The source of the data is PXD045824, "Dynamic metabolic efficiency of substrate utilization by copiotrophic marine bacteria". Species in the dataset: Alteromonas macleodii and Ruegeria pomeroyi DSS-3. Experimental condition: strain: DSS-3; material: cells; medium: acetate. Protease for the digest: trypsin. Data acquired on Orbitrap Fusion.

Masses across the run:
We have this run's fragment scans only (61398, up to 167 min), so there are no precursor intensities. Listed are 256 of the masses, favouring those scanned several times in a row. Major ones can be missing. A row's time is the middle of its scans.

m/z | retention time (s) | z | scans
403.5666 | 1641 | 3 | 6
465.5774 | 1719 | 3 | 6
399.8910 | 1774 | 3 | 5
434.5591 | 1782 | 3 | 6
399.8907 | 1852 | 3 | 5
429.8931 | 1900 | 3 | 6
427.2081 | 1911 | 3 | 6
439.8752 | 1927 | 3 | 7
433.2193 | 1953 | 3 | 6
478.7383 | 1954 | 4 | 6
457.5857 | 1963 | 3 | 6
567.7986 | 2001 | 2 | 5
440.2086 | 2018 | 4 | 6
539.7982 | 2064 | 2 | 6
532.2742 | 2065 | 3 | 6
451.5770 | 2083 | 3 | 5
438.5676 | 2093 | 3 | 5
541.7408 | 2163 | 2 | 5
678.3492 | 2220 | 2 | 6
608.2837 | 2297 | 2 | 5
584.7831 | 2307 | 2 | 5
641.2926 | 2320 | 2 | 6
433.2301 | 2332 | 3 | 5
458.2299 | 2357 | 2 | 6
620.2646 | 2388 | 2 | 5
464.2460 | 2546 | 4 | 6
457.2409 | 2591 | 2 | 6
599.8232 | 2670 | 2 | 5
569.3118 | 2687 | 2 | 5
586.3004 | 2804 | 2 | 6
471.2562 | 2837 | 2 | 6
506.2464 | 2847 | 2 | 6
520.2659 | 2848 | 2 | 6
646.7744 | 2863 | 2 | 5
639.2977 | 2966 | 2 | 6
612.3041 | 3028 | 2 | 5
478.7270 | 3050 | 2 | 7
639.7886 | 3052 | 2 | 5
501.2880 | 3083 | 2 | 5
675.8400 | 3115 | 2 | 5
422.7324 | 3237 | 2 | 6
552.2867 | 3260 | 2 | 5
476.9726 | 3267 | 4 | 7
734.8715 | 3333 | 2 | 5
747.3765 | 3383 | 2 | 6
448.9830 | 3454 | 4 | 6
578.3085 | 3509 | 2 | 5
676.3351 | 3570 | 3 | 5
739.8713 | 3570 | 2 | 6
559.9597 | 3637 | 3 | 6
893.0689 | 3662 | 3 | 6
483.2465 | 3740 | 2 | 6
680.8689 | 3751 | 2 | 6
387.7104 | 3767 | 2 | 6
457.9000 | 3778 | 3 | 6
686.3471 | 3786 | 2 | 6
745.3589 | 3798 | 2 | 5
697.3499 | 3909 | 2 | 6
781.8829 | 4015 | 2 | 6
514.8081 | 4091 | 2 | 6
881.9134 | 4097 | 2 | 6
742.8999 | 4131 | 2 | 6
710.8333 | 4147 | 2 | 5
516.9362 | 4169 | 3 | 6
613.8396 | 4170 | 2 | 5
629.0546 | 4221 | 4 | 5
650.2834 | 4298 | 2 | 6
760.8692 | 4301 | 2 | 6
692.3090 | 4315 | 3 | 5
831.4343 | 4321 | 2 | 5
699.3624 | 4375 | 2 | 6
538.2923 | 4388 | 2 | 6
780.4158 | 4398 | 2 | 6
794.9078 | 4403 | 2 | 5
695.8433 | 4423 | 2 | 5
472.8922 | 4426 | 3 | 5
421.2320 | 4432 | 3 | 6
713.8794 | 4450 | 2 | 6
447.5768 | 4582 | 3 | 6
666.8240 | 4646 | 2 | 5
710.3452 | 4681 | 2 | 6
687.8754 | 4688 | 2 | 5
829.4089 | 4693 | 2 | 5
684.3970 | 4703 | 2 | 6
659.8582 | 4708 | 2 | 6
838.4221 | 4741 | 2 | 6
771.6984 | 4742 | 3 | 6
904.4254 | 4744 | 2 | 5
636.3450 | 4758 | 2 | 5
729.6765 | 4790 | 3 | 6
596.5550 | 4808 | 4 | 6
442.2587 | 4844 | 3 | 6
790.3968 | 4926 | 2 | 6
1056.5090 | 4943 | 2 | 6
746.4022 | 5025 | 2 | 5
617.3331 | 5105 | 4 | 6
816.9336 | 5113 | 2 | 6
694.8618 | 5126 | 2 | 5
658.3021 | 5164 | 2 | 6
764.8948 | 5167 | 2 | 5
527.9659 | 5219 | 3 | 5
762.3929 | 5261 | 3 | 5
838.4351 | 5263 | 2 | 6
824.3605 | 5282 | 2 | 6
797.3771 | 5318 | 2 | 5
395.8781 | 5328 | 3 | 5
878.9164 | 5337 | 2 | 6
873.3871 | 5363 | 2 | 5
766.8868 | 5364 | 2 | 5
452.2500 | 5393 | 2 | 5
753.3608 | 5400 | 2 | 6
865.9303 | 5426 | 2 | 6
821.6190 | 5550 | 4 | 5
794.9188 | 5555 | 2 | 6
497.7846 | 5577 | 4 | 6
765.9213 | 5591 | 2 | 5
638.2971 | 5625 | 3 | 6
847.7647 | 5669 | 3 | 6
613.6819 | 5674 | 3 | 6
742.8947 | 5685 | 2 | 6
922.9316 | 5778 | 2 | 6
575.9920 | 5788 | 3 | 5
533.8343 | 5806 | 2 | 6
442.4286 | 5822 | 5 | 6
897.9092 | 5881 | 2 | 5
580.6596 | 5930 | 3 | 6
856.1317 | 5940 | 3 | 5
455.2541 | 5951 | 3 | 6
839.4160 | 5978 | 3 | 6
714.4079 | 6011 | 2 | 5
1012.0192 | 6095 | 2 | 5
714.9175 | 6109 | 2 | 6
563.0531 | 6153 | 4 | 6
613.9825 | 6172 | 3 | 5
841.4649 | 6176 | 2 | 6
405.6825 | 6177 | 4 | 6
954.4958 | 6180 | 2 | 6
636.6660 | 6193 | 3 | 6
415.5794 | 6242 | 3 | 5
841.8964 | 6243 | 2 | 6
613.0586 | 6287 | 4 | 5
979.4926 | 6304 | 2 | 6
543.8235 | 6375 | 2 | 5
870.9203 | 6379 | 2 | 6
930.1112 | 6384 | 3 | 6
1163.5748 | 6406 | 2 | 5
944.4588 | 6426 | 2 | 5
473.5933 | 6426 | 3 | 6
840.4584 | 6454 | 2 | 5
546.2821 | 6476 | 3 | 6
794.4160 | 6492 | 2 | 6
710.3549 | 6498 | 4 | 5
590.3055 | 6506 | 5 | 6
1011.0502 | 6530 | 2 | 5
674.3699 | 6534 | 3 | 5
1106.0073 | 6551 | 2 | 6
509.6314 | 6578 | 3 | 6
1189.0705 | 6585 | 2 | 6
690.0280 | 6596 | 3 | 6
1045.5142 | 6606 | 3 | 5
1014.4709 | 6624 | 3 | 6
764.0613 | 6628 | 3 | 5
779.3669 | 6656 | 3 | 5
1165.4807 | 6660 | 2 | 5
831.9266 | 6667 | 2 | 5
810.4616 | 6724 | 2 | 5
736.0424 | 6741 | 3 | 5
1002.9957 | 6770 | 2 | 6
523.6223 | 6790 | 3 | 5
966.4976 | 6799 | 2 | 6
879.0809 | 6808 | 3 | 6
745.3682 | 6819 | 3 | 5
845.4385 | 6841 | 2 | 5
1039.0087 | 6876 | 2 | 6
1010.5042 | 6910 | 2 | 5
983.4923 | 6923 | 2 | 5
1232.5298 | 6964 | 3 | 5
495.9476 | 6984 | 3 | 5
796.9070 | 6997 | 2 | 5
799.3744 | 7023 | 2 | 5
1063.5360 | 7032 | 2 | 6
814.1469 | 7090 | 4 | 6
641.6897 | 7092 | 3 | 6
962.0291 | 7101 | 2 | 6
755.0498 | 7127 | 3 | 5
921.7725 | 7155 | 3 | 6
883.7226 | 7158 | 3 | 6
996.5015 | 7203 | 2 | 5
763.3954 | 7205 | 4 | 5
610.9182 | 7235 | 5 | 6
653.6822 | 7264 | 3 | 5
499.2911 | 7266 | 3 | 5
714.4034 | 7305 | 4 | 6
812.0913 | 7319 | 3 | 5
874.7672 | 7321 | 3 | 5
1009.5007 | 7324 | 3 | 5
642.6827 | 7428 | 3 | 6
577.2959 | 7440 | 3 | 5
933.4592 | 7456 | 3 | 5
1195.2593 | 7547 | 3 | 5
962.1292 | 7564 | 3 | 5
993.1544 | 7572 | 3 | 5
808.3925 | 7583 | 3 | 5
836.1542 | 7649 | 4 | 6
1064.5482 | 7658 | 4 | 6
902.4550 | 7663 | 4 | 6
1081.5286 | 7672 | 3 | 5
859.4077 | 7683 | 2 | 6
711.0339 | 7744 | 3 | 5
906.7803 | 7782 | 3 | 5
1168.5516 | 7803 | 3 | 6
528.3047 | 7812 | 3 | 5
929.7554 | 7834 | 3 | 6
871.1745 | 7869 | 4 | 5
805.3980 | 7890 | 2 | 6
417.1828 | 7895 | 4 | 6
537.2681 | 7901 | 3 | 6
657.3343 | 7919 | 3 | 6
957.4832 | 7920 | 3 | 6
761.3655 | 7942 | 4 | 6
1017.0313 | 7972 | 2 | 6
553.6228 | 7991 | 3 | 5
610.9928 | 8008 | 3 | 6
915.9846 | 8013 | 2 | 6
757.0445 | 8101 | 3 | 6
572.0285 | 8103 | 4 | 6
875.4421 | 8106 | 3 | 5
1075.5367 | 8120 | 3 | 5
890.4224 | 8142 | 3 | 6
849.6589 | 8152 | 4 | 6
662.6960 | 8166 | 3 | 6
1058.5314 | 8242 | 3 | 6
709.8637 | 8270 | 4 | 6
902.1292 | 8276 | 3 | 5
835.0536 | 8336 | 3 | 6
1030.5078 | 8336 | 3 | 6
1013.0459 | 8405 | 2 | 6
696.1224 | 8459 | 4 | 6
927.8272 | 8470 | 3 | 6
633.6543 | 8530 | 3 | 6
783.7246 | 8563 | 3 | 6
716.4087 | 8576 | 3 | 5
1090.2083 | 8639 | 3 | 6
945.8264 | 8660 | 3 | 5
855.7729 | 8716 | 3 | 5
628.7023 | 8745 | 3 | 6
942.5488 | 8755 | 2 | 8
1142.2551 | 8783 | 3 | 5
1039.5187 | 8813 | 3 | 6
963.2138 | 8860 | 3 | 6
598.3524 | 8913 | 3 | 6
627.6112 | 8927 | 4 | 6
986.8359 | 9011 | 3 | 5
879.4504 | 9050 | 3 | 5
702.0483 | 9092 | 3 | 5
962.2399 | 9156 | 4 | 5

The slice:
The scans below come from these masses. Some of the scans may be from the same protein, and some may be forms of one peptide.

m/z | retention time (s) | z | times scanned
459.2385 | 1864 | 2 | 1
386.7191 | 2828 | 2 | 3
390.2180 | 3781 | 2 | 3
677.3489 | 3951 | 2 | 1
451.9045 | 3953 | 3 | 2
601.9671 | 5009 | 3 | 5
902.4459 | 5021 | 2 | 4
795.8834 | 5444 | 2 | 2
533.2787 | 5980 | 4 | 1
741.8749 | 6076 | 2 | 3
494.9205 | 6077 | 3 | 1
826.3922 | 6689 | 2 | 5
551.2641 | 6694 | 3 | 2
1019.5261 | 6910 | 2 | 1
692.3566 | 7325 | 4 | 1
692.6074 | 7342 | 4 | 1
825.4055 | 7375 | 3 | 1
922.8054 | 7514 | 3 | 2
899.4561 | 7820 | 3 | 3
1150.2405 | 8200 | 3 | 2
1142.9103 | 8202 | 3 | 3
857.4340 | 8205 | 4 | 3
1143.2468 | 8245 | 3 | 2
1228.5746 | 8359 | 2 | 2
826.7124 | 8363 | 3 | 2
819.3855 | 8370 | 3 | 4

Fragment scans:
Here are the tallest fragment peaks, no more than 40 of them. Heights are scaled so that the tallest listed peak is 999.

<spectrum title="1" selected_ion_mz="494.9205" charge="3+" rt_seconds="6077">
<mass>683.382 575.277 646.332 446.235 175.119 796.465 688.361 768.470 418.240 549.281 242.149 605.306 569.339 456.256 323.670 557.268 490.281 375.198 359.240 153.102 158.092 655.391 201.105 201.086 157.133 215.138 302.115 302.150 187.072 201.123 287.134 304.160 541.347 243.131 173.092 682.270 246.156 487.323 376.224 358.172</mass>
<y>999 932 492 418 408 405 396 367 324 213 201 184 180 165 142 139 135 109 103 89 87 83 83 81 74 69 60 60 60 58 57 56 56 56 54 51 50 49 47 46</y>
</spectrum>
Ions assigned:
175.119: y1 +R
418.240: y4 +SVG
549.281: y5 +M
646.332: y6 +P
323.670: y6^2
242.149: b2 +LQ
158.092: y1-17
Best match: LQLSMTYPMSVGR
Certainty: 90%
Other candidates: n/a
Source protein: Alkyl hydroperoxide reductase C (SPO3383, Q5LN29)
Probably mixed in: DRLALNIIEAAER (3+), giving y2 304.160, y3 375.198, y4 446.235, b4 456.256, b5 569.339, y5 575.277, b6 683.382, y6 688.361, b7 796.465

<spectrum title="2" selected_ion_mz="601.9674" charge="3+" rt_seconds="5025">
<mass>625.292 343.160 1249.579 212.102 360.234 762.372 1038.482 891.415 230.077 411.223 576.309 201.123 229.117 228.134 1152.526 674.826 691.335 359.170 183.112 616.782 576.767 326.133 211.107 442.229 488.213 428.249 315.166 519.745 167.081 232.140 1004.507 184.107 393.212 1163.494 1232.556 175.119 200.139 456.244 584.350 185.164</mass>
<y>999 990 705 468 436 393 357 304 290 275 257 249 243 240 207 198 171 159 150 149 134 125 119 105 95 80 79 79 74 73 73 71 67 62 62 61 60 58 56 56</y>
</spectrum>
Ions assigned:
175.119: y1 +R
232.140: y2 +G
360.234: y3 +K
576.309: y5 +TD
691.335: y6 +D
762.372: y7 +A
891.415: y8 +E
1038.482: y9 +F
519.745: y9^2
1152.526: y10 +N
576.767: y10^2
1249.579: y11 +P
625.292: y11^2
674.826: y12^2 +V
228.134: b2 +IN
343.160: b3 +D
456.244: b4 +I
1232.556: y11-17
616.782: y11-17^2
211.107: b2-17
326.133: b3-17
200.139: a2
315.166: a3
428.249: a4
184.107: int. PN-28
201.123: int. DI-28
212.102: int. PN
229.117: int. DI
230.077: int. ND
359.170: int. PNF
442.229: int. NDIV
488.213: int. PNFE
Best match: INDIVPNFEADTDKGR
Certainty: 99%
Other candidates: n/a
Source protein: Alkyl hydroperoxide reductase C (SPO3383, Q5LN29)

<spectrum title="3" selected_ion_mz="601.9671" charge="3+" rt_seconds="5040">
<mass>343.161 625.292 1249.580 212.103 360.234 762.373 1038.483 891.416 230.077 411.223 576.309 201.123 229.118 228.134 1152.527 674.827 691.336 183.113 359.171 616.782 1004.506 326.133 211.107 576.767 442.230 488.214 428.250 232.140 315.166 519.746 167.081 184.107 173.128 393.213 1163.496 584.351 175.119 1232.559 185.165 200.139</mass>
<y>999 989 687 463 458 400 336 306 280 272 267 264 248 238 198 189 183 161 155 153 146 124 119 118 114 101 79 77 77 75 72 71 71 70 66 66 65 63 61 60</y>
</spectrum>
The same precursor as scan 2 and at about the same time. Shared peaks include that scan's y8, y9, y9^2, y10, y10^2, y11, y11^2 and y12^2.
Ions assigned:
175.119: y1 +R
232.140: y2 +G
360.234: y3 +K
576.309: y5 +TD
691.336: y6 +D
762.373: y7 +A
891.416: y8 +E
1038.483: y9 +F
519.746: y9^2
1152.527: y10 +N
576.767: y10^2
1249.580: y11 +P
625.292: y11^2
674.827: y12^2 +V
228.134: b2 +IN
343.161: b3 +D
1232.559: y11-17
616.782: y11-17^2
211.107: b2-17
326.133: b3-17
200.139: a2
315.166: a3
184.107: int. PN-28
201.123: int. DI-28
212.103: int. PN
229.118: int. DI
230.077: int. ND
359.171: int. PNF
442.230: int. NDIV
488.214: int. PNFE
Best match: INDIVPNFEADTDKGR
Certainty: 99%
Other candidates: n/a
Source protein: Alkyl hydroperoxide reductase C (SPO3383, Q5LN29)

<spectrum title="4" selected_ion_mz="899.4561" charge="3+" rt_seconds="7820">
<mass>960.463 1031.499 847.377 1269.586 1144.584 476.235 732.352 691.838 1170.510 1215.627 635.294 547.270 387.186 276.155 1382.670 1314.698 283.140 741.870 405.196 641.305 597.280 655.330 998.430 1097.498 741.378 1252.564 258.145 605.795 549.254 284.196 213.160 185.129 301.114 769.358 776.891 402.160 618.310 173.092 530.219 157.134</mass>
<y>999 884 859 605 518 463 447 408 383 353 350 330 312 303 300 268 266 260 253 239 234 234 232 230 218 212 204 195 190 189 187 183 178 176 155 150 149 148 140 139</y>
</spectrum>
Ions assigned:
276.155: y2 +EK
405.196: y3 +E
476.235: y4 +A
547.270: y5 +A
618.310: y6 +A
732.352: y7 +N
847.377: y8 +D
960.463: y9 +L
1031.499: y10 +A
1144.584: y11 +L
1215.627: y12 +A
1314.698: y13 +V
173.092: b2 +AT
641.305: b6
769.358: b7 +Q
1170.510: b11
1269.586: b12 +V
1382.670: b13 +I
258.145: y2-18
387.186: y3-18
1252.564: b12-17
157.134: int. AL-28
185.129: int. AL
213.160: int. VI
283.140: int. PAN
284.196: int. IVA
301.114: int. GQD
402.160: int. TGQD
597.280: int. PANWQ
Best match: ATPANWQTGQDVIVALALDNAAAEEK
Certainty: 99%
Other candidates: n/a
Source protein: Alkyl hydroperoxide reductase C (SPO3383, Q5LN29)

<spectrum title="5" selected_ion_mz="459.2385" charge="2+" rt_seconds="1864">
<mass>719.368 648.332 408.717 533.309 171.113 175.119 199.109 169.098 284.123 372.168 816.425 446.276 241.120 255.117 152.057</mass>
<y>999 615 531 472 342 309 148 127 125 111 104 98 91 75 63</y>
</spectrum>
Ions assigned:
175.119: y1 +R
446.276: y4 +ATV
533.309: y5 +S
648.332: y6 +D
719.368: y7 +A
816.425: y8 +P
408.717: y8^2
199.109: b2 +TP
171.113: a2
169.098: int. PA
284.123: int. PAD
Best match: TPADSATVR
Certainty: 99%
Other candidates: n/a
Source protein: Alkyl hydroperoxide reductase C (SPO3383, Q5LN29)

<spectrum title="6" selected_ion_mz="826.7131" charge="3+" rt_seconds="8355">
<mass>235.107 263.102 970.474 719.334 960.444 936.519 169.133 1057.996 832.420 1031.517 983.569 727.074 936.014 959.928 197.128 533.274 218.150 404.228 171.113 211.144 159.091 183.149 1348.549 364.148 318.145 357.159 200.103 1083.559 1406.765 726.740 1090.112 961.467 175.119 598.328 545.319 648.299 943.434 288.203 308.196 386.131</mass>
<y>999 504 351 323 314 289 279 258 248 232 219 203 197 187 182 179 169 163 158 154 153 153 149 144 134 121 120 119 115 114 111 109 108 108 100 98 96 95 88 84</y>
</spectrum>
Ions assigned:
218.150: y2 +AK
404.228: y3 +W
533.274: y4 +E
648.299: y5 +D
719.334: y6 +A
832.420: y7 +L
1031.517: y9 +AQ
959.928: y17^2
1057.996: y19^2 +PV
263.102: b2 +DF
364.148: b3 +T
1348.549: b12
235.107: a2
169.133: int. PV-28
171.113: int. AV
197.128: int. PV
200.103: int. AQ
357.159: int. PVC[+57.0215]
159.091: immonium W
Best match: DFTPVC[+57.0215]TTEFGAVAQLADEWAK and a sodium ion in place of a proton (+21.982 Da), position not fixed by the fragments
Certainty: 90%
Other candidates: n/a
Source protein: Alkyl hydroperoxide reductase C (SPO3383, Q5LN29)

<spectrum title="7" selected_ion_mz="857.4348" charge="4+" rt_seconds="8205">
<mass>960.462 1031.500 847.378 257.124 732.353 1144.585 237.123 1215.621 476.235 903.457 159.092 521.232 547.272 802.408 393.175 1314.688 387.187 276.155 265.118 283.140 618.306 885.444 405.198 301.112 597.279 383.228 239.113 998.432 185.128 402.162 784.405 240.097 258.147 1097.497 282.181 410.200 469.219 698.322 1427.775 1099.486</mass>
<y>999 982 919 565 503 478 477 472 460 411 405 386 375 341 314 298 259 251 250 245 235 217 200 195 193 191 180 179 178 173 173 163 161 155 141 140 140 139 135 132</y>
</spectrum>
Relative to scan 4, the neutral mass is about 730.36 Da heavier. Shared peaks include scan 4's y6, y7, y8, y9, y10, y11, y12 and y13. Moved by the same mass: that scan's b2 to 903.457 (b8 here).
Ions assigned:
276.155: y2 +EK
405.198: y3 +E
476.235: y4 +A
547.272: y5 +A
618.306: y6 +A
732.353: y7 +N
847.378: y8 +D
960.462: y9 +L
1031.500: y10 +A
1144.585: y11 +L
1215.621: y12 +A
1314.688: y13 +V
1427.775: y14 +I
265.118: b2 +TY
393.175: b3 +Q
521.232: b4 +Q
802.408: b7 +PLA
903.457: b8 +T
258.147: y2-18
387.187: y3-18
784.405: b7-18
885.444: b8-18
237.123: a2
185.128: int. LA
257.124: int. QQ
282.181: int. PLA
283.140: int. PAN
301.112: int. GQD
383.228: int. PLAT
402.162: int. TGQD
469.219: int. PANW
597.279: int. PANWQ
698.322: int. PANWQT
159.092: immonium W
Best match: TYQQPLATPANWQTGQDVIVALALDNAAAEEK
Certainty: 99%
Other candidates: n/a
Source protein: Alkyl hydroperoxide reductase C (SPO3383, Q5LN29)

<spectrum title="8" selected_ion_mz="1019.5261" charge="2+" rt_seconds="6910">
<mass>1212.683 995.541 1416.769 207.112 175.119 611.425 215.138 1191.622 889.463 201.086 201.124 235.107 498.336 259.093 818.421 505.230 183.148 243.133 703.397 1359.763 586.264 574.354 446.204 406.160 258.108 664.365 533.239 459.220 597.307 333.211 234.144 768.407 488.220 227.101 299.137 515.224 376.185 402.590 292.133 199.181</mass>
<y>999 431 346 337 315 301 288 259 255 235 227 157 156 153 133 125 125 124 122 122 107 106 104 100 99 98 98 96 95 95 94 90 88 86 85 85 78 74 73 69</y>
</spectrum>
Ions assigned:
234.144: y2 +SK
333.211: y3 +V
574.354: y6 +GLA
703.397: y7 +E
818.421: y8 +D
889.463: y9 +A
1212.683: y12 +PII
1359.763: y13 +F
1416.769: y14 +G
235.107: b2 +SF
446.204: b5-18
533.239: b6-18
207.112: a2
Best match: SFAGTSAGFPIIADEGLAVSK
Certainty: 99%
Other candidates: n/a
Source protein: Alkyl hydroperoxide reductase C (SPO3383, Q5LN29)

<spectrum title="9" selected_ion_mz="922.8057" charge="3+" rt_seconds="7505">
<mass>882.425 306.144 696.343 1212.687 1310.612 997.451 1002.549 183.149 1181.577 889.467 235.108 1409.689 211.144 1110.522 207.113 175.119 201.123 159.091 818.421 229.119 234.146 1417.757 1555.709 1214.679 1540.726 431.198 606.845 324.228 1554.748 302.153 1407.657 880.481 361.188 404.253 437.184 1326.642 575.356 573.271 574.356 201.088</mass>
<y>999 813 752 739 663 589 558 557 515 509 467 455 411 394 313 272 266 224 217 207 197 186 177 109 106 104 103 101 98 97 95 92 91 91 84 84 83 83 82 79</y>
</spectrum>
Relative to scan 8, the neutral mass is about 728.36 Da heavier. Shared peaks include that scan's y2, y6, y8, y9 and y12.
Ions assigned:
234.146: y2 +SK
404.253: y4 +AV
574.356: y6 +GL
818.421: y8 +DE
889.467: y9 +A
1002.549: y10 +I
1212.687: y12 +PI
606.845: y12^2
1407.657: b14
1554.748: b15 +F
302.153: int. GFP
324.228: int. PII
159.091: immonium W
Best match: WKGDIESFAGTSAGFPIIADEGLAVSK
Certainty: 90%
Other candidates: n/a
Source protein: Alkyl hydroperoxide reductase C (SPO3383, Q5LN29)
Probably mixed in: AYAMVEAIDWPGGFYR (2+), giving y1 175.119, b2 235.108, b3 306.144, b4 437.184, y7 882.425, y8 997.451, y10 1181.577, y11 1310.612, y12 1409.689, y13 1540.726

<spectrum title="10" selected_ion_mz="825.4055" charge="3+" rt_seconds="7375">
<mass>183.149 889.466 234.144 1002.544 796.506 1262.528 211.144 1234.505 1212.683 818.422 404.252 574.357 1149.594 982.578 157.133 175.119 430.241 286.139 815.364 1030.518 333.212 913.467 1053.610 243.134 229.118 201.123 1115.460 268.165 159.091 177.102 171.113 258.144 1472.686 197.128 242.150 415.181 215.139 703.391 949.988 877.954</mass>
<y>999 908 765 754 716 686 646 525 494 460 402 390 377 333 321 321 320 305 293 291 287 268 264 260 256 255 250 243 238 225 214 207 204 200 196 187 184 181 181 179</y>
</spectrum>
Ions assigned: no ion series assigned
Best match: no confident match

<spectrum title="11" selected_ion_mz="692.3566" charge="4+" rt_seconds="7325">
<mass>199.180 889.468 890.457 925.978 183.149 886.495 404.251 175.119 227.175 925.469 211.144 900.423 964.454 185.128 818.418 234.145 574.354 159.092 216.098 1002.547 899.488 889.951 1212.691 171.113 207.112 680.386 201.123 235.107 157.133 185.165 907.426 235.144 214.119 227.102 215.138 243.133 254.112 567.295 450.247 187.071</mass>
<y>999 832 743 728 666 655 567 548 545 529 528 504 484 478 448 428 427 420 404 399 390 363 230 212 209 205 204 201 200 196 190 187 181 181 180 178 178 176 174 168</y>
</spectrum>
Same neutral mass as scan 9, at another charge, but 3 min earlier. Recurring here: that scan's y2, y4, y6, y8, y9, y10 and y12.
Ions assigned:
234.145: y2 +SK
404.251: y4 +AV
574.354: y6 +GL
818.418: y8 +DE
889.468: y9 +A
1002.547: y10 +I
1212.691: y12 +PI
680.386: y13^2 +F
216.098: int. SAG
159.092: immonium W
Best match: WKGDIESFAGTSAGFPIIADEGLAVSK
Certainty: 90%
Other candidates: n/a
Source protein: Alkyl hydroperoxide reductase C (SPO3383, Q5LN29)

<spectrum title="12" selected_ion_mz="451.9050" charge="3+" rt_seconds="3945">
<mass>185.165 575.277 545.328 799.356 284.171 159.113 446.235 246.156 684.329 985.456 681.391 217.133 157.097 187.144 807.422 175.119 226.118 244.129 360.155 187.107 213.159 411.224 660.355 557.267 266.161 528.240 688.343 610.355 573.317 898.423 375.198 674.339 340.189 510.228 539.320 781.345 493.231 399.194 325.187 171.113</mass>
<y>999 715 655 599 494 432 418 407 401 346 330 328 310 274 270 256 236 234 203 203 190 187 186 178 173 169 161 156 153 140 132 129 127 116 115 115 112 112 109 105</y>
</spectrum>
Ions assigned:
284.171: y2 +HK
399.194: y3 +D
528.240: y4 +E
684.329: y6 +GV
799.356: y7 +D
898.423: y8 +V
985.456: y9 +S
493.231: y9^2
213.159: b2 +VI
266.161: y2-18
510.228: y4-18
781.345: y7-18
185.165: a2
226.118: int. GVS-18
244.129: int. GVS
Best match: VIGVSVDGVEDHK
Certainty: 99%
Other candidates: n/a
Source protein: Alkyl hydroperoxide reductase C (SPO3383, Q5LN29)

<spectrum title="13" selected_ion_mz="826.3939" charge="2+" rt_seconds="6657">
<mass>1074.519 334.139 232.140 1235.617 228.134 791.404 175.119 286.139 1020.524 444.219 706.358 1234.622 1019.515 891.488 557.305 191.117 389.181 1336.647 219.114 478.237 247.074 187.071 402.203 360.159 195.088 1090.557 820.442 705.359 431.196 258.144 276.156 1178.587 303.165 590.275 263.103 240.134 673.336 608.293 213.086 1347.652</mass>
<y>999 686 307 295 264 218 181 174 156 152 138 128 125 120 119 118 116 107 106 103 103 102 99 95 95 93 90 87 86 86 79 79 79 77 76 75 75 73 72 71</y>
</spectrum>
Ions assigned:
175.119: y1 +R
232.140: y2 +G
444.219: y4 +PD
557.305: y5 +L
791.404: y7 +AY
1074.519: y10 +PAD
219.114: b2 +AF
334.139: b3 +D
191.117: a2
187.071: int. AD
213.086: int. PD
247.074: int. DM
263.103: int. FD
360.159: int. DML
Best match: AFDMLPADAYLPDGR
Certainty: 99%
Other candidates: n/a
Source protein: Alkyl hydroperoxide reductase C (SPO3383, Q5LN29)

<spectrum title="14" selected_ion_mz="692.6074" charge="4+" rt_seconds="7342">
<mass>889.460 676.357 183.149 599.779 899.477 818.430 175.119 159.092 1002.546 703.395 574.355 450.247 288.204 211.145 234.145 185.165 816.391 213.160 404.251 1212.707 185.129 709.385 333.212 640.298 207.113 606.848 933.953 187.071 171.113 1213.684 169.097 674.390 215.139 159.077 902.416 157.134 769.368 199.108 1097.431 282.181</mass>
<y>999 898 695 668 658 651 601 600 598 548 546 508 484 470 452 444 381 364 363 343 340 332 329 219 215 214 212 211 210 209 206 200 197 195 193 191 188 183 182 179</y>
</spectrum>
Ions assigned:
234.145: y2 +SK
333.212: y3 +V
404.251: y4 +A
574.355: y6 +GL
703.395: y7 +E
818.430: y8 +D
889.460: y9 +A
1002.546: y10 +I
1212.707: y12 +PI
606.848: y12^2
816.391: b7
640.298: b12^2
159.092: immonium W
Best match: WKGDIESFAGTSAGFPIIADEGLAVSK with an M+1 precursor
Certainty: 90%
Other candidates: n/a
Source protein: Alkyl hydroperoxide reductase C (SPO3383, Q5LN29)

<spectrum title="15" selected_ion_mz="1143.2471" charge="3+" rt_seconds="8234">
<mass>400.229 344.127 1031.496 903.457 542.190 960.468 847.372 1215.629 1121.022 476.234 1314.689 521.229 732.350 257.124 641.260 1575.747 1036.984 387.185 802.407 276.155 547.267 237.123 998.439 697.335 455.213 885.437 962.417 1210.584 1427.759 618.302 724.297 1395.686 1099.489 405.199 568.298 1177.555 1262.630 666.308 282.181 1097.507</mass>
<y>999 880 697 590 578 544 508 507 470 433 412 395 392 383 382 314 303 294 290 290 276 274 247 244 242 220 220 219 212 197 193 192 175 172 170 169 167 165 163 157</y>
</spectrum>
Ions assigned:
276.155: y2 +EK
405.199: y3 +E
476.234: y4 +A
547.267: y5 +A
618.302: y6 +A
732.350: y7 +N
847.372: y8 +D
960.468: y9 +L
1031.496: y10 +A
1215.629: y12 +AL
1314.689: y13 +V
1427.759: y14 +I
1262.630: y24^2
521.229: b4
802.407: b7 +PLA
903.457: b8 +T
387.185: y3-18
885.437: b8-18
237.123: a2
257.124: int. QQ
282.181: int. PLA
Best match: TYQQPLATPANWQTGQDVIVALALDNAAAEEK with an M+1 precursor
Certainty: 75%
Other candidates: TYQQPLATPANWETGQDVIVALALDNAAAEEK, probability 15%
Source protein: Alkyl hydroperoxide reductase C (SPO3383, Q5LN29), if the peptide is right

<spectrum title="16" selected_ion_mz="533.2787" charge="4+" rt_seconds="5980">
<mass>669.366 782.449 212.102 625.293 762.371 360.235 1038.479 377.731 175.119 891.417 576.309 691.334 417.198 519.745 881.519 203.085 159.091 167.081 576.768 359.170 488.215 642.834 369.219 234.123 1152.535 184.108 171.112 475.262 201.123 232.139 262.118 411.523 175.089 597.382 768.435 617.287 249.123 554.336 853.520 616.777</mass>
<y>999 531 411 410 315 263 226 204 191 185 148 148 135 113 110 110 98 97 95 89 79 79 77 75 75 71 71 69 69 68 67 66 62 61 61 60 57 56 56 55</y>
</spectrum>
Against scan 2, the neutral mass is about 326.21 Da heavier. Shared peaks include scan 2's y6, y7, y8, y9, y9^2, y10, y10^2 and y11^2. Shifted by that mass: that scan's b2 to 554.336 (b5 here), b3 to 669.366 (b6 here), b4 to 782.449 (b7 here).
Ions assigned:
175.119: y1 +R
232.139: y2 +G
360.235: y3 +K
475.262: y4 +D
159.091: y4^3
576.309: y5 +T
691.334: y6 +D
762.371: y7 +A
891.417: y8 +E
1038.479: y9 +F
519.745: y9^2
1152.535: y10 +N
576.768: y10^2
625.293: y11^2 +P
417.198: y11^3
171.112: b2 +GL
554.336: b5 +RIN
669.366: b6 +D
782.449: b7 +I
881.519: b8 +V
616.777: y11-17^2
853.520: a8
184.108: int. PN-28
212.102: int. PN
234.123: int. NF-28
262.118: int. NF
359.170: int. PNF
488.215: int. PNFE
Best match: GLRINDIVPNFEADTDKGR
Certainty: 99%
Other candidates: n/a
Source protein: Alkyl hydroperoxide reductase C (SPO3383, Q5LN29)

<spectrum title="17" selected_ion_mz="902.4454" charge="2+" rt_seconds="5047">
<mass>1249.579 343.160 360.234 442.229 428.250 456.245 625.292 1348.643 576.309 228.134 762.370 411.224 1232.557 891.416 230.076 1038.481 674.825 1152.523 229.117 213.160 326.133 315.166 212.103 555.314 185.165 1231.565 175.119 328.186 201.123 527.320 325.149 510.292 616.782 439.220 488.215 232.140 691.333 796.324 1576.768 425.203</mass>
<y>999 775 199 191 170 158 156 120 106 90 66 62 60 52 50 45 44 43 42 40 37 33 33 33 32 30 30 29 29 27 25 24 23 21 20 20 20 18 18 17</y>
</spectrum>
Same neutral mass as scan 3, at another charge and at about the same time. The peaks in common include scan 3's y6, y7, y8, y9, y10, y11, y11^2 and y12^2.
Ions assigned:
175.119: y1 +R
232.140: y2 +G
360.234: y3 +K
576.309: y5 +TD
691.333: y6 +D
762.370: y7 +A
891.416: y8 +E
1038.481: y9 +F
1152.523: y10 +N
1249.579: y11 +P
625.292: y11^2
1348.643: y12 +V
674.825: y12^2
1576.768: y14 +DI
228.134: b2 +IN
343.160: b3 +D
456.245: b4 +I
555.314: b5 +V
1231.565: y11-18
1232.557: y11-17
616.782: y11-17^2
325.149: b3-18
326.133: b3-17
439.220: b4-17
315.166: a3
428.250: a4
527.320: a5
185.165: int. IV-28
201.123: int. DI-28
212.103: int. PN
213.160: int. IV
229.117: int. DI
230.076: int. ND
328.186: int. DIV
442.229: int. NDIV
488.215: int. PNFE
Best match: INDIVPNFEADTDKGR
Certainty: 99%
Other candidates: n/a
Source protein: Alkyl hydroperoxide reductase C (SPO3383, Q5LN29)

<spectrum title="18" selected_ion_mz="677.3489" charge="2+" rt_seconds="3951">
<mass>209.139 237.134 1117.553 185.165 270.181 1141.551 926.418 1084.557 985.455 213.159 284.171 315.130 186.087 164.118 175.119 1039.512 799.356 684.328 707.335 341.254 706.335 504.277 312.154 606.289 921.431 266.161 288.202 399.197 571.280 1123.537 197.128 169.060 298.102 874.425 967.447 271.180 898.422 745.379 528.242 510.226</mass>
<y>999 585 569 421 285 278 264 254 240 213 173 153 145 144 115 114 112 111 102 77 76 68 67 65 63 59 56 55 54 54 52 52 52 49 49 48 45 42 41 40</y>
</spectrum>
Same neutral mass as scan 12, in a different charge state and at about the same time. Shared peaks include scan 12's b2, y2, y3, y4, y6, y7, y8 and y9.
Ions assigned:
284.171: y2 +HK
399.197: y3 +D
528.242: y4 +E
684.328: y6 +GV
799.356: y7 +D
898.422: y8 +V
985.455: y9 +S
1141.551: y11 +GV
571.280: y11^2
213.159: b2 +VI
270.181: b3 +G
266.161: y2-18
510.226: y4-18
967.447: y9-18
1123.537: y11-18
185.165: a2
Best match: VIGVSVDGVEDHK
Certainty: 90%
Other candidates: n/a
Source protein: Alkyl hydroperoxide reductase C (SPO3383, Q5LN29)
Probably mixed in: ANELGYSDSEIR (2+), giving y1 175.119, b2 186.087, y2 288.202, b3 315.130, y4 504.277, y6 706.335, y8 926.418

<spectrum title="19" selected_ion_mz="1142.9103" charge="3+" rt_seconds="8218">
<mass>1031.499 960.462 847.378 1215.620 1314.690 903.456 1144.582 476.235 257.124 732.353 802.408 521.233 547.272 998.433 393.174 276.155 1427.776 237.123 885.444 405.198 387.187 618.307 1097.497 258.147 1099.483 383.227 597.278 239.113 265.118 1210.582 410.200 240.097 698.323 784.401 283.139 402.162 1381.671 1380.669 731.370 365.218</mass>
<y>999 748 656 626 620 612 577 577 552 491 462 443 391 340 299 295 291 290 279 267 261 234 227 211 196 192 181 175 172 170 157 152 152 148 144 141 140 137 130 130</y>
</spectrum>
Same neutral mass as scan 7, at another charge and at about the same time. The peaks in common include that scan's y7, y8, y9, y10, y11, y12, y13 and y14.
Ions assigned:
276.155: y2 +EK
405.198: y3 +E
476.235: y4 +A
547.272: y5 +A
618.307: y6 +A
732.353: y7 +N
847.378: y8 +D
960.462: y9 +L
1031.499: y10 +A
1144.582: y11 +L
1215.620: y12 +A
1314.690: y13 +V
1427.776: y14 +I
265.118: b2 +TY
393.174: b3 +Q
521.233: b4 +Q
731.370: b6 +PL
802.408: b7 +A
903.456: b8 +T
258.147: y2-18
387.187: y3-18
784.401: b7-18
885.444: b8-18
237.123: a2
257.124: int. QQ
283.139: int. PAN
383.227: int. PLAT
402.162: int. TGQD
597.278: int. PANWQ
698.323: int. PANWQT
Best match: TYQQPLATPANWQTGQDVIVALALDNAAAEEK
Certainty: 99%
Other candidates: n/a
Source protein: Alkyl hydroperoxide reductase C (SPO3383, Q5LN29)

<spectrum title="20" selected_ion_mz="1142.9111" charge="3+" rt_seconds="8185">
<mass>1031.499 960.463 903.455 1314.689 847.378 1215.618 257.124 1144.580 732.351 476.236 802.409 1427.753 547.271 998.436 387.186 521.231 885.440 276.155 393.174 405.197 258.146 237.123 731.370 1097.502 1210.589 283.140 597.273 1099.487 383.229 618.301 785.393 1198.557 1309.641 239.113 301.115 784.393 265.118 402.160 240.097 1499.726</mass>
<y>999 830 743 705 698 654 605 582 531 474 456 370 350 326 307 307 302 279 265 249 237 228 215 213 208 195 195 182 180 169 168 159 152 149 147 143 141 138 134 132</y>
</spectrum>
The same neutral mass as scan 7, at another charge and at about the same time. Recurring here: that scan's y5, y7, y8, y9, y10, y11, y12 and y13.
Ions assigned:
276.155: y2 +EK
405.197: y3 +E
476.236: y4 +A
547.271: y5 +A
732.351: y7 +NA
847.378: y8 +D
960.463: y9 +L
1031.499: y10 +A
1144.580: y11 +L
1215.618: y12 +A
1314.689: y13 +V
265.118: b2 +TY
393.174: b3 +Q
521.231: b4 +Q
731.370: b6 +PL
802.409: b7 +A
903.455: b8 +T
1499.726: b13
258.146: y2-18
387.186: y3-18
784.393: b7-18
885.440: b8-18
237.123: a2
257.124: int. QQ
283.140: int. PAN
301.115: int. GQD
383.229: int. PLAT
402.160: int. TGQD
597.273: int. PANWQ
Best match: TYQQPLATPANWQTGQDVIVALALDNAAAEEK
Certainty: 99%
Other candidates: n/a
Source protein: Alkyl hydroperoxide reductase C (SPO3383, Q5LN29)

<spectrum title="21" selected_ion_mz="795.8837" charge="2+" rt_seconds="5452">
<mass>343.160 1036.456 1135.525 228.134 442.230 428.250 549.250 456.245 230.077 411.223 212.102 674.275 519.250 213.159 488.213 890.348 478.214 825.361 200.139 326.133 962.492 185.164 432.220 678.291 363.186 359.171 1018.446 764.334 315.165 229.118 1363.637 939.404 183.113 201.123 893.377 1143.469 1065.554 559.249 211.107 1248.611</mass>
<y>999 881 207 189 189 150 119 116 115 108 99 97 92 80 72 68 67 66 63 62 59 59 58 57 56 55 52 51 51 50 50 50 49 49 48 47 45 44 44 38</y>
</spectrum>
Compared with scan 17, the neutral mass is about 213.12 Da lighter. Shared peaks include that scan's b2, b3 and b4. Moved by the same mass: that scan's y5 to 363.186 (y3 here), y6 to 478.214 (y4 here), y7 to 549.250 (y5 here), y8 to 678.291 (y6 here), y9 to 825.361 (y7 here).
Ions assigned:
363.186: y3 +TDK
478.214: y4 +D
549.250: y5 +A
678.291: y6 +E
825.361: y7 +F
939.404: y8 +N
1036.456: y9 +P
1135.525: y10 +V
1248.611: y11 +I
1363.637: y12 +D
228.134: b2 +IN
343.160: b3 +D
456.245: b4 +I
1018.446: y9-18
211.107: b2-17
326.133: b3-17
200.139: a2
315.165: a3
428.250: a4
185.164: int. IV-28
201.123: int. DI-28
212.102: int. PN
213.159: int. IV
229.118: int. DI
230.077: int. ND
359.171: int. PNF
442.230: int. NDIV
488.213: int. PNFE
559.249: int. PNFEA
674.275: int. PNFEAD
Best match: INDIVPNFEADTDK
Certainty: 99%
Other candidates: n/a
Source protein: Alkyl hydroperoxide reductase C (SPO3383, Q5LN29)

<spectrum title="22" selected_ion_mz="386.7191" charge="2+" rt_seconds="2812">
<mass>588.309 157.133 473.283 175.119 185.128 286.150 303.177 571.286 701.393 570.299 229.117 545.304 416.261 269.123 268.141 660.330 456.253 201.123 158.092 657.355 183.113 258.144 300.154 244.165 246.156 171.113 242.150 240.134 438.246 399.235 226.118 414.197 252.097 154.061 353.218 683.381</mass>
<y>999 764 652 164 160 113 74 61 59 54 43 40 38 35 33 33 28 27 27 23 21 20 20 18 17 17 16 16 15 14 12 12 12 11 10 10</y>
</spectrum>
Ions assigned:
175.119: y1 +R
303.177: y2 +Q
416.261: y3 +L
473.283: y4 +G
588.309: y5 +D
701.393: y6 +L
185.128: b2 +AL
300.154: b3 +D
158.092: y1-17
286.150: y2-17
399.235: y3-17
456.253: y4-17
570.299: y5-18
571.286: y5-17
683.381: y6-18
157.133: a2
171.113: int. GL
201.123: int. LD-28
229.117: int. LD
242.150: int. LQ
414.197: int. DGLQ
Best match: ALDGLQR
Certainty: 99%
Other candidates: n/a
Source protein: Alkyl hydroperoxide reductase C (SPO3383, Q5LN29)

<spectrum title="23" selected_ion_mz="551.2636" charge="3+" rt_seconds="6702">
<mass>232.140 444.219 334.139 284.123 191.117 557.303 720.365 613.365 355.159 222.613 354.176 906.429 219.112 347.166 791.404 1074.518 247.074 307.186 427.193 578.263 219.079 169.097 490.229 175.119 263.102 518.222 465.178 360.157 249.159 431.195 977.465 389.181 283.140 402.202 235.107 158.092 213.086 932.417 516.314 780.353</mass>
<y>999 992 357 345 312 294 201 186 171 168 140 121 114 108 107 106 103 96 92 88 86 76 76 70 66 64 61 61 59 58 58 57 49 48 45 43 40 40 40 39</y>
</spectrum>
Same neutral mass as scan 13, in a different charge state. The peaks in common include scan 13's b2, b3, y1, y2, y4, y5, y7 and y10.
Ions assigned:
175.119: y1 +R
232.140: y2 +G
347.166: y3 +D
444.219: y4 +P
222.613: y4^2
557.303: y5 +L
720.365: y6 +Y
791.404: y7 +A
906.429: y8 +D
977.465: y9 +A
1074.518: y10 +P
219.112: b2 +AF
334.139: b3 +D
465.178: b4 +M
578.263: b5 +L
932.417: b9
158.092: y1-17
427.193: y4-17
191.117: a2
169.097: int. PA
213.086: int. PD
219.079: int. DM-28
235.107: int. AY
247.074: int. DM
263.102: int. FD
284.123: int. PAD
355.159: int. PADA
360.157: int. DML
518.222: int. PADAY
Best match: AFDMLPADAYLPDGR
Certainty: 99%
Other candidates: n/a
Source protein: Alkyl hydroperoxide reductase C (SPO3383, Q5LN29)

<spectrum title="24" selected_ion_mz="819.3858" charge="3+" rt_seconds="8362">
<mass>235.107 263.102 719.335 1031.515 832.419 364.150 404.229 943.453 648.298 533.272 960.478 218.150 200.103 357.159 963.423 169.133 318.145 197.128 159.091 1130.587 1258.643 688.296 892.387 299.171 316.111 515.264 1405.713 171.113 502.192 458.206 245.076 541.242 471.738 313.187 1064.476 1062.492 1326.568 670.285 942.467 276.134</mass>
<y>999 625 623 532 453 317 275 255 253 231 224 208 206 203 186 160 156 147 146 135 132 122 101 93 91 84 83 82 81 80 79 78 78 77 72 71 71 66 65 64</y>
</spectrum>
Against scan 6, this peptide measures about 21.98 Da lighter. Recurring here: scan 6's b3, y2, y3, y4, y5, y6, y7 and y9. Shifted by that mass: that scan's b12 to 1326.568.
Ions assigned:
218.150: y2 +AK
404.229: y3 +W
533.272: y4 +E
648.298: y5 +D
719.335: y6 +A
832.419: y7 +L
960.478: y8 +Q
1031.515: y9 +A
1130.587: y10 +V
1258.643: y12 +GA
1405.713: y13 +F
263.102: b2 +DF
364.150: b3 +T
1326.568: b12
515.264: y4-18
942.467: y8-18
943.453: y8-17
471.738: y8-18^2
235.107: a2
169.133: int. PV-28
171.113: int. AV
197.128: int. PV
200.103: int. AQ
245.076: int. DE
276.134: int. FGA
299.171: int. VAQ
313.187: int. AQL
316.111: int. ADE
357.159: int. PVC[+57.0215]
458.206: int. TPVC[+57.0215]
502.192: int. ADEW
688.296: int. PVC[+57.0215]TTE
159.091: immonium W
Best match: DFTPVC[+57.0215]TTEFGAVAQLADEWAK
Certainty: 99%
Other candidates: n/a
Source protein: Alkyl hydroperoxide reductase C (SPO3383, Q5LN29)

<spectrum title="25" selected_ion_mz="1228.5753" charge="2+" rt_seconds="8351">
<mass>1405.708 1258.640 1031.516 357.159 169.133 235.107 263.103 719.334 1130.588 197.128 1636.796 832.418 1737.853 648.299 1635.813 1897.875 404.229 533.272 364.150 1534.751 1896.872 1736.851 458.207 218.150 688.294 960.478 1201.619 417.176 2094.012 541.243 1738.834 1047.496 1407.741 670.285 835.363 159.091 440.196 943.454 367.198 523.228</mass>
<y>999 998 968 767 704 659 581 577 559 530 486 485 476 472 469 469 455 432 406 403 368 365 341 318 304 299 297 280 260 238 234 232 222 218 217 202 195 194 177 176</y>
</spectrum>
The same neutral mass as scan 24, at another charge and at about the same time. Recurring here: scan 24's y5, y6, y7, y8, y9, y10, y12 and y13.
Ions assigned:
218.150: y2 +AK
404.229: y3 +W
533.272: y4 +E
648.299: y5 +D
719.334: y6 +A
832.418: y7 +L
960.478: y8 +Q
1031.516: y9 +A
1130.588: y10 +V
1201.619: y11 +A
1258.640: y12 +G
1405.708: y13 +F
1534.751: y14 +E
1635.813: y15 +T
1736.851: y16 +T
1896.872: y17 +C[+57.0215]
263.103: b2 +DF
364.150: b3 +T
943.454: y8-17
235.107: a2
169.133: int. PV-28
197.128: int. PV
357.159: int. PVC[+57.0215]
458.207: int. TPVC[+57.0215]
688.294: int. PVC[+57.0215]TTE
159.091: immonium W
1737.853: y16+i
1897.875: y17+i
Best match: DFTPVC[+57.0215]TTEFGAVAQLADEWAK
Certainty: 99%
Other candidates: n/a
Source protein: Alkyl hydroperoxide reductase C (SPO3383, Q5LN29)

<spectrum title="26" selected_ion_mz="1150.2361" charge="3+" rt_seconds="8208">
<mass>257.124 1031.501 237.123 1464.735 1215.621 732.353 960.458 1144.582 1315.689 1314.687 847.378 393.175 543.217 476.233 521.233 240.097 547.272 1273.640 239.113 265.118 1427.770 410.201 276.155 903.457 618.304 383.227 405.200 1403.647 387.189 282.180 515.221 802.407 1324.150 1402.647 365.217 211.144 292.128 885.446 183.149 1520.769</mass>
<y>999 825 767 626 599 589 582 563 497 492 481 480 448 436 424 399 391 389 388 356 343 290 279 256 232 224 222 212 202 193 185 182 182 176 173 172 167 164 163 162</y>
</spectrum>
Compared with scan 20, the neutral mass is about 21.98 Da heavier. The peaks in common include scan 20's y5, y7, y8, y9, y10, y11, y12 and y13.
Ions assigned:
276.155: y2 +EK
405.200: y3 +E
476.233: y4 +A
547.272: y5 +A
618.304: y6 +A
732.353: y7 +N
847.378: y8 +D
960.458: y9 +L
1031.501: y10 +A
1144.582: y11 +L
1215.621: y12 +A
1314.687: y13 +V
1427.770: y14 +I
1324.150: y25^2
1464.735: y28^2 +PLA
265.118: b2 +TY
393.175: b3 +Q
521.233: b4 +Q
802.407: b7 +PLA
903.457: b8 +T
387.189: y3-18
885.446: b8-18
237.123: a2
183.149: int. PL-28
211.144: int. PL
257.124: int. QQ
282.180: int. PLA
292.128: int. YQ
383.227: int. PLAT
1315.689: y13+i
Best match: TYQQPLATPANWQTGQDVIVALALDNAAAEEK with a sodium ion in place of a proton (+21.982 Da); the site is not settled
Certainty: 90%
Other candidates: n/a
Source protein: Alkyl hydroperoxide reductase C (SPO3383, Q5LN29)

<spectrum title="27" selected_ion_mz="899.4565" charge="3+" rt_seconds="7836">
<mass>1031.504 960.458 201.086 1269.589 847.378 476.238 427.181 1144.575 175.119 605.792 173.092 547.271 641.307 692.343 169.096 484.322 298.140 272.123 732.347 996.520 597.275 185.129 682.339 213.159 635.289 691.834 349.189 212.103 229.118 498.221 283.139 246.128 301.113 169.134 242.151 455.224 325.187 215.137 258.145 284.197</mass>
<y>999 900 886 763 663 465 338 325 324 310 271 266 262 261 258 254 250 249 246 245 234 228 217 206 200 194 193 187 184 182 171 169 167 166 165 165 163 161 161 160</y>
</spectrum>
Same precursor as scan 4 and at about the same time. Shared peaks include that scan's b12, y4, y5, y7, y8, y9, y10 and y11.
Ions assigned:
476.238: y4
547.271: y5 +A
732.347: y7 +NA
847.378: y8 +D
960.458: y9 +L
1031.504: y10 +A
1144.575: y11 +L
173.092: b2 +AT
455.224: b5 +PAN
641.307: b6 +W
1269.589: b12
258.145: y2-18
242.151: a3
169.096: int. PA
185.129: int. AL
201.086: int. AE
213.159: int. VI
229.118: int. LD
272.123: int. AAE
283.139: int. PAN
284.197: int. IVA
301.113: int. GQD
597.275: int. PANWQ
Best match: ATPANWQTGQDVIVALALDNAAAEEK
Certainty: 90%
Other candidates: n/a
Source protein: Alkyl hydroperoxide reductase C (SPO3383, Q5LN29)

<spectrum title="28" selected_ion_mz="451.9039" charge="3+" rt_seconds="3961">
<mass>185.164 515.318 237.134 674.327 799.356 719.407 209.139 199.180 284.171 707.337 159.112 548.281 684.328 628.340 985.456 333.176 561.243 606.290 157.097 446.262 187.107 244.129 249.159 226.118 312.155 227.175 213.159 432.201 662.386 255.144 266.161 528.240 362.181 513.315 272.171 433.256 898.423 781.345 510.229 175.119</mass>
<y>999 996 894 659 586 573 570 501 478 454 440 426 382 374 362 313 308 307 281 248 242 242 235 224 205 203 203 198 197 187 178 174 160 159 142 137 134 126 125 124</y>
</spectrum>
Same precursor as scan 12 and at about the same time. Shared peaks include scan 12's b2, y2, y4, y6, y7, y8 and y9.
Ions assigned:
284.171: y2 +HK
528.240: y4 +ED
684.328: y6 +GV
799.356: y7 +D
898.423: y8 +V
985.456: y9 +S
362.181: y10^3 +V
213.159: b2 +VI
266.161: y2-18
510.229: y4-18
781.345: y7-18
185.164: a2
226.118: int. GVS-18
244.129: int. GVS
Best match: VIGVSVDGVEDHK
Certainty: 99%
Other candidates: n/a
Source protein: Alkyl hydroperoxide reductase C (SPO3383, Q5LN29)

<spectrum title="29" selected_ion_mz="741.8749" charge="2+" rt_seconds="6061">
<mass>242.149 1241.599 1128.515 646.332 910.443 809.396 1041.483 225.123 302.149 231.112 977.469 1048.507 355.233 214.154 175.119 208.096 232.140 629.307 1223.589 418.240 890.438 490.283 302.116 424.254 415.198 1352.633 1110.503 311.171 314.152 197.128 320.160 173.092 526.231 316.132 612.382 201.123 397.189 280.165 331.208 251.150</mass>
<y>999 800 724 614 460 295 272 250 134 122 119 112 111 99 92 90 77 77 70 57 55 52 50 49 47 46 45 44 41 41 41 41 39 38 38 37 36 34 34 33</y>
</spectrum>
Same neutral mass as scan 1, in a different charge state and at about the same time. Recurring here: scan 1's b2, y1, y4 and y6.
Ions assigned:
175.119: y1 +R
232.140: y2 +G
331.208: y3 +V
418.240: y4 +S
646.332: y6 +PM
809.396: y7 +Y
910.443: y8 +T
1041.483: y9 +M
1128.515: y10 +S
1241.599: y11 +L
242.149: b2 +LQ
355.233: b3 +L
629.307: y6-17
1110.503: y10-18
1223.589: y11-18
1352.633: y12-17
225.123: b2-17
424.254: b4-18
214.154: a2
201.123: int. LS
316.132: int. PMS
415.198: int. PMSV
Best match: LQLSMTYPMSVGR
Certainty: 99%
Other candidates: n/a
Source protein: Alkyl hydroperoxide reductase C (SPO3383, Q5LN29)
Probably mixed in: FTALASGEVDMLAR (2+), giving b3 320.160, y4 490.283, y8 890.438, y9 977.469, y10 1048.507

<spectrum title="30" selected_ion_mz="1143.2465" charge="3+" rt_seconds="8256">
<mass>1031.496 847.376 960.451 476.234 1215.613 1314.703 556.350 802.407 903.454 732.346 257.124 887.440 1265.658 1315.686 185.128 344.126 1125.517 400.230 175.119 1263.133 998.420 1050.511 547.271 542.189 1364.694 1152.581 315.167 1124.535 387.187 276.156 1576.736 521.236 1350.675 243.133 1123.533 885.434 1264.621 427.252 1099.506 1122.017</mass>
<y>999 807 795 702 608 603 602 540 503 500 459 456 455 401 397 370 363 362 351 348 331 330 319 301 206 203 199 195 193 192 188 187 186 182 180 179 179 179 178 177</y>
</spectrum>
Ions assigned:
276.156: y2 +EK
476.234: y4 +AE
547.271: y5 +A
732.346: y7 +NA
847.376: y8 +D
960.451: y9 +L
1031.496: y10 +A
1215.613: y12 +AL
1314.703: y13 +V
1263.133: y24^2
521.236: b4
802.407: b7 +PLA
903.454: b8 +T
387.187: y3-18
885.434: b8-18
185.128: int. LA
257.124: int. QQ
427.252: int. DVIV
Best match: TYQQPLATPANWETGQDVIVALALDNAAAEEK
Certainty: 70%
Other candidates: TYQQPLATPANWQTGQDVIVALALDNAAAEEK with an M+1 precursor, probability 15%
Source protein: Alkyl hydroperoxide reductase C (SPO3383, Q5LN29) (or a close relative), if the peptide is right

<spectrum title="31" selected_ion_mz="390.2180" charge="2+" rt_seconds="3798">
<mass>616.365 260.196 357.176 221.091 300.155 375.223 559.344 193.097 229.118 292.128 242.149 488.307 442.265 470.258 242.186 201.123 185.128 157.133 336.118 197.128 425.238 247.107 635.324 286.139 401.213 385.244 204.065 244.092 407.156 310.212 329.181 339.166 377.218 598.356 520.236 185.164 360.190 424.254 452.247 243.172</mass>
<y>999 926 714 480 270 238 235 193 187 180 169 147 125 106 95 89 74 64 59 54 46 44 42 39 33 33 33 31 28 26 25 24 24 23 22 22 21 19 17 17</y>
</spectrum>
Ions assigned:
260.196: y2 +IK
375.223: y3 +D
488.307: y4 +L
559.344: y5 +A
616.365: y6 +G
221.091: b2 +YG
292.128: b3 +A
520.236: b5 +LD
242.186: y2-18
243.172: y2-17
598.356: y6-18
193.097: a2
157.133: int. AL-28
185.128: int. AL
201.123: int. LD-28
229.118: int. LD
242.149: int. GAL
300.155: int. ALD
357.176: int. GALD
Best match: YGALDIK
Certainty: 99%
Other candidates: n/a
Source protein: Alkyl hydroperoxide reductase C (SPO3383, Q5LN29)

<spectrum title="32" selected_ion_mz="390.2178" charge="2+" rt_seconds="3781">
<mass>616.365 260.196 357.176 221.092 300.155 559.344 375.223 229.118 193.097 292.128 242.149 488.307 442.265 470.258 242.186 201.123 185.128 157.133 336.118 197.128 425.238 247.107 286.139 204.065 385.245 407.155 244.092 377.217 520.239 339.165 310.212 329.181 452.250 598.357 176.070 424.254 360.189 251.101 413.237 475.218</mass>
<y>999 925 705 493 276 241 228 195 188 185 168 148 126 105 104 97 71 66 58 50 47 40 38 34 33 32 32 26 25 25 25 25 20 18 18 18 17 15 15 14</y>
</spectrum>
Same precursor as scan 31 and at about the same time. Recurring here: scan 31's b2, b3, b5, y2, y3, y4, y5 and y6.
Ions assigned:
260.196: y2 +IK
375.223: y3 +D
488.307: y4 +L
559.344: y5 +A
616.365: y6 +G
221.092: b2 +YG
292.128: b3 +A
520.239: b5 +LD
242.186: y2-18
598.357: y6-18
193.097: a2
157.133: int. AL-28
185.128: int. AL
201.123: int. LD-28
229.118: int. LD
242.149: int. GAL
300.155: int. ALD
357.176: int. GALD
413.237: int. ALDI
Best match: YGALDIK
Certainty: 99%
Other candidates: n/a
Source protein: Alkyl hydroperoxide reductase C (SPO3383, Q5LN29)

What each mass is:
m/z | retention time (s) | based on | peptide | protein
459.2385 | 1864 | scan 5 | TPADSATVR | Alkyl hydroperoxide reductase C (Q5LN29)
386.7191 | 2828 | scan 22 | ALDGLQR | Alkyl hydroperoxide reductase C (Q5LN29)
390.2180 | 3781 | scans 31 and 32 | YGALDIK | Alkyl hydroperoxide reductase C (Q5LN29)
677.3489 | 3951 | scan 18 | VIGVSVDGVEDHK | Alkyl hydroperoxide reductase C (Q5LN29)
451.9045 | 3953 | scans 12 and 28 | VIGVSVDGVEDHK | Alkyl hydroperoxide reductase C (Q5LN29)
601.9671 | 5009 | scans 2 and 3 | INDIVPNFEADTDKGR | Alkyl hydroperoxide reductase C (Q5LN29)
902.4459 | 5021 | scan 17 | INDIVPNFEADTDKGR | Alkyl hydroperoxide reductase C (Q5LN29)
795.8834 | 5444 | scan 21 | INDIVPNFEADTDK | Alkyl hydroperoxide reductase C (Q5LN29)
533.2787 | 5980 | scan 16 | GLRINDIVPNFEADTDKGR | Alkyl hydroperoxide reductase C (Q5LN29)
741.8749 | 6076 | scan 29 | LQLSMTYPMSVGR | Alkyl hydroperoxide reductase C (Q5LN29)
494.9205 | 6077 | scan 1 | LQLSMTYPMSVGR | Alkyl hydroperoxide reductase C (Q5LN29)
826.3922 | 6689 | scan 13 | AFDMLPADAYLPDGR | Alkyl hydroperoxide reductase C (Q5LN29)
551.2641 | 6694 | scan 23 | AFDMLPADAYLPDGR | Alkyl hydroperoxide reductase C (Q5LN29)
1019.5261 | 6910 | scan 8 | SFAGTSAGFPIIADEGLAVSK | Alkyl hydroperoxide reductase C (Q5LN29)
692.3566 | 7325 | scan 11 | WKGDIESFAGTSAGFPIIADEGLAVSK | Alkyl hydroperoxide reductase C (Q5LN29)
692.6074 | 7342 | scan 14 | WKGDIESFAGTSAGFPIIADEGLAVSK with an M+1 precursor | Alkyl hydroperoxide reductase C (Q5LN29)
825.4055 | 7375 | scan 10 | not assigned | -
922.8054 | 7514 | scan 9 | WKGDIESFAGTSAGFPIIADEGLAVSK | Alkyl hydroperoxide reductase C (Q5LN29)
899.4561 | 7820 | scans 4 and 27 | ATPANWQTGQDVIVALALDNAAAEEK | Alkyl hydroperoxide reductase C (Q5LN29)
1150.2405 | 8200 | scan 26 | TYQQPLATPANWQTGQDVIVALALDNAAAEEK and a sodium ion in place of a proton (+21.982 Da), position not fixed by the fragments | Alkyl hydroperoxide reductase C (Q5LN29)
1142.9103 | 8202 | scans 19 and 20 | TYQQPLATPANWQTGQDVIVALALDNAAAEEK | Alkyl hydroperoxide reductase C (Q5LN29)
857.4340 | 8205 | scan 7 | TYQQPLATPANWQTGQDVIVALALDNAAAEEK | Alkyl hydroperoxide reductase C (Q5LN29)
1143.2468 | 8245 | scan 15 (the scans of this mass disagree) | TYQQPLATPANWQTGQDVIVALALDNAAAEEK with an M+1 precursor (uncertain) | Alkyl hydroperoxide reductase C (Q5LN29), if the peptide is right
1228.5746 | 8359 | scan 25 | DFTPVC[+57.0215]TTEFGAVAQLADEWAK | Alkyl hydroperoxide reductase C (Q5LN29)
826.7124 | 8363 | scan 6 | DFTPVC[+57.0215]TTEFGAVAQLADEWAK plus a sodium ion in place of a proton (+21.982 Da), site not determined | Alkyl hydroperoxide reductase C (Q5LN29)
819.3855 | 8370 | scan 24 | DFTPVC[+57.0215]TTEFGAVAQLADEWAK | Alkyl hydroperoxide reductase C (Q5LN29)

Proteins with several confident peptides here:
- Scans 1, 2, 3, 4, 5, 6, 7, 8, 9, 11, 12, 13, 14, 16, 17, 18, 19, 20, 21, 22, 23, 24, 25, 26, 27, 28, 29, 31 and 32: 14 peptides of Alkyl hydroperoxide reductase C (SPO3383, Q5LN29). These scans cover residues 2-20, 40-61, 66-78, 80-130, 141-153 and 161-206 of its 217 residues. Scans 15 and 30 may belong here too.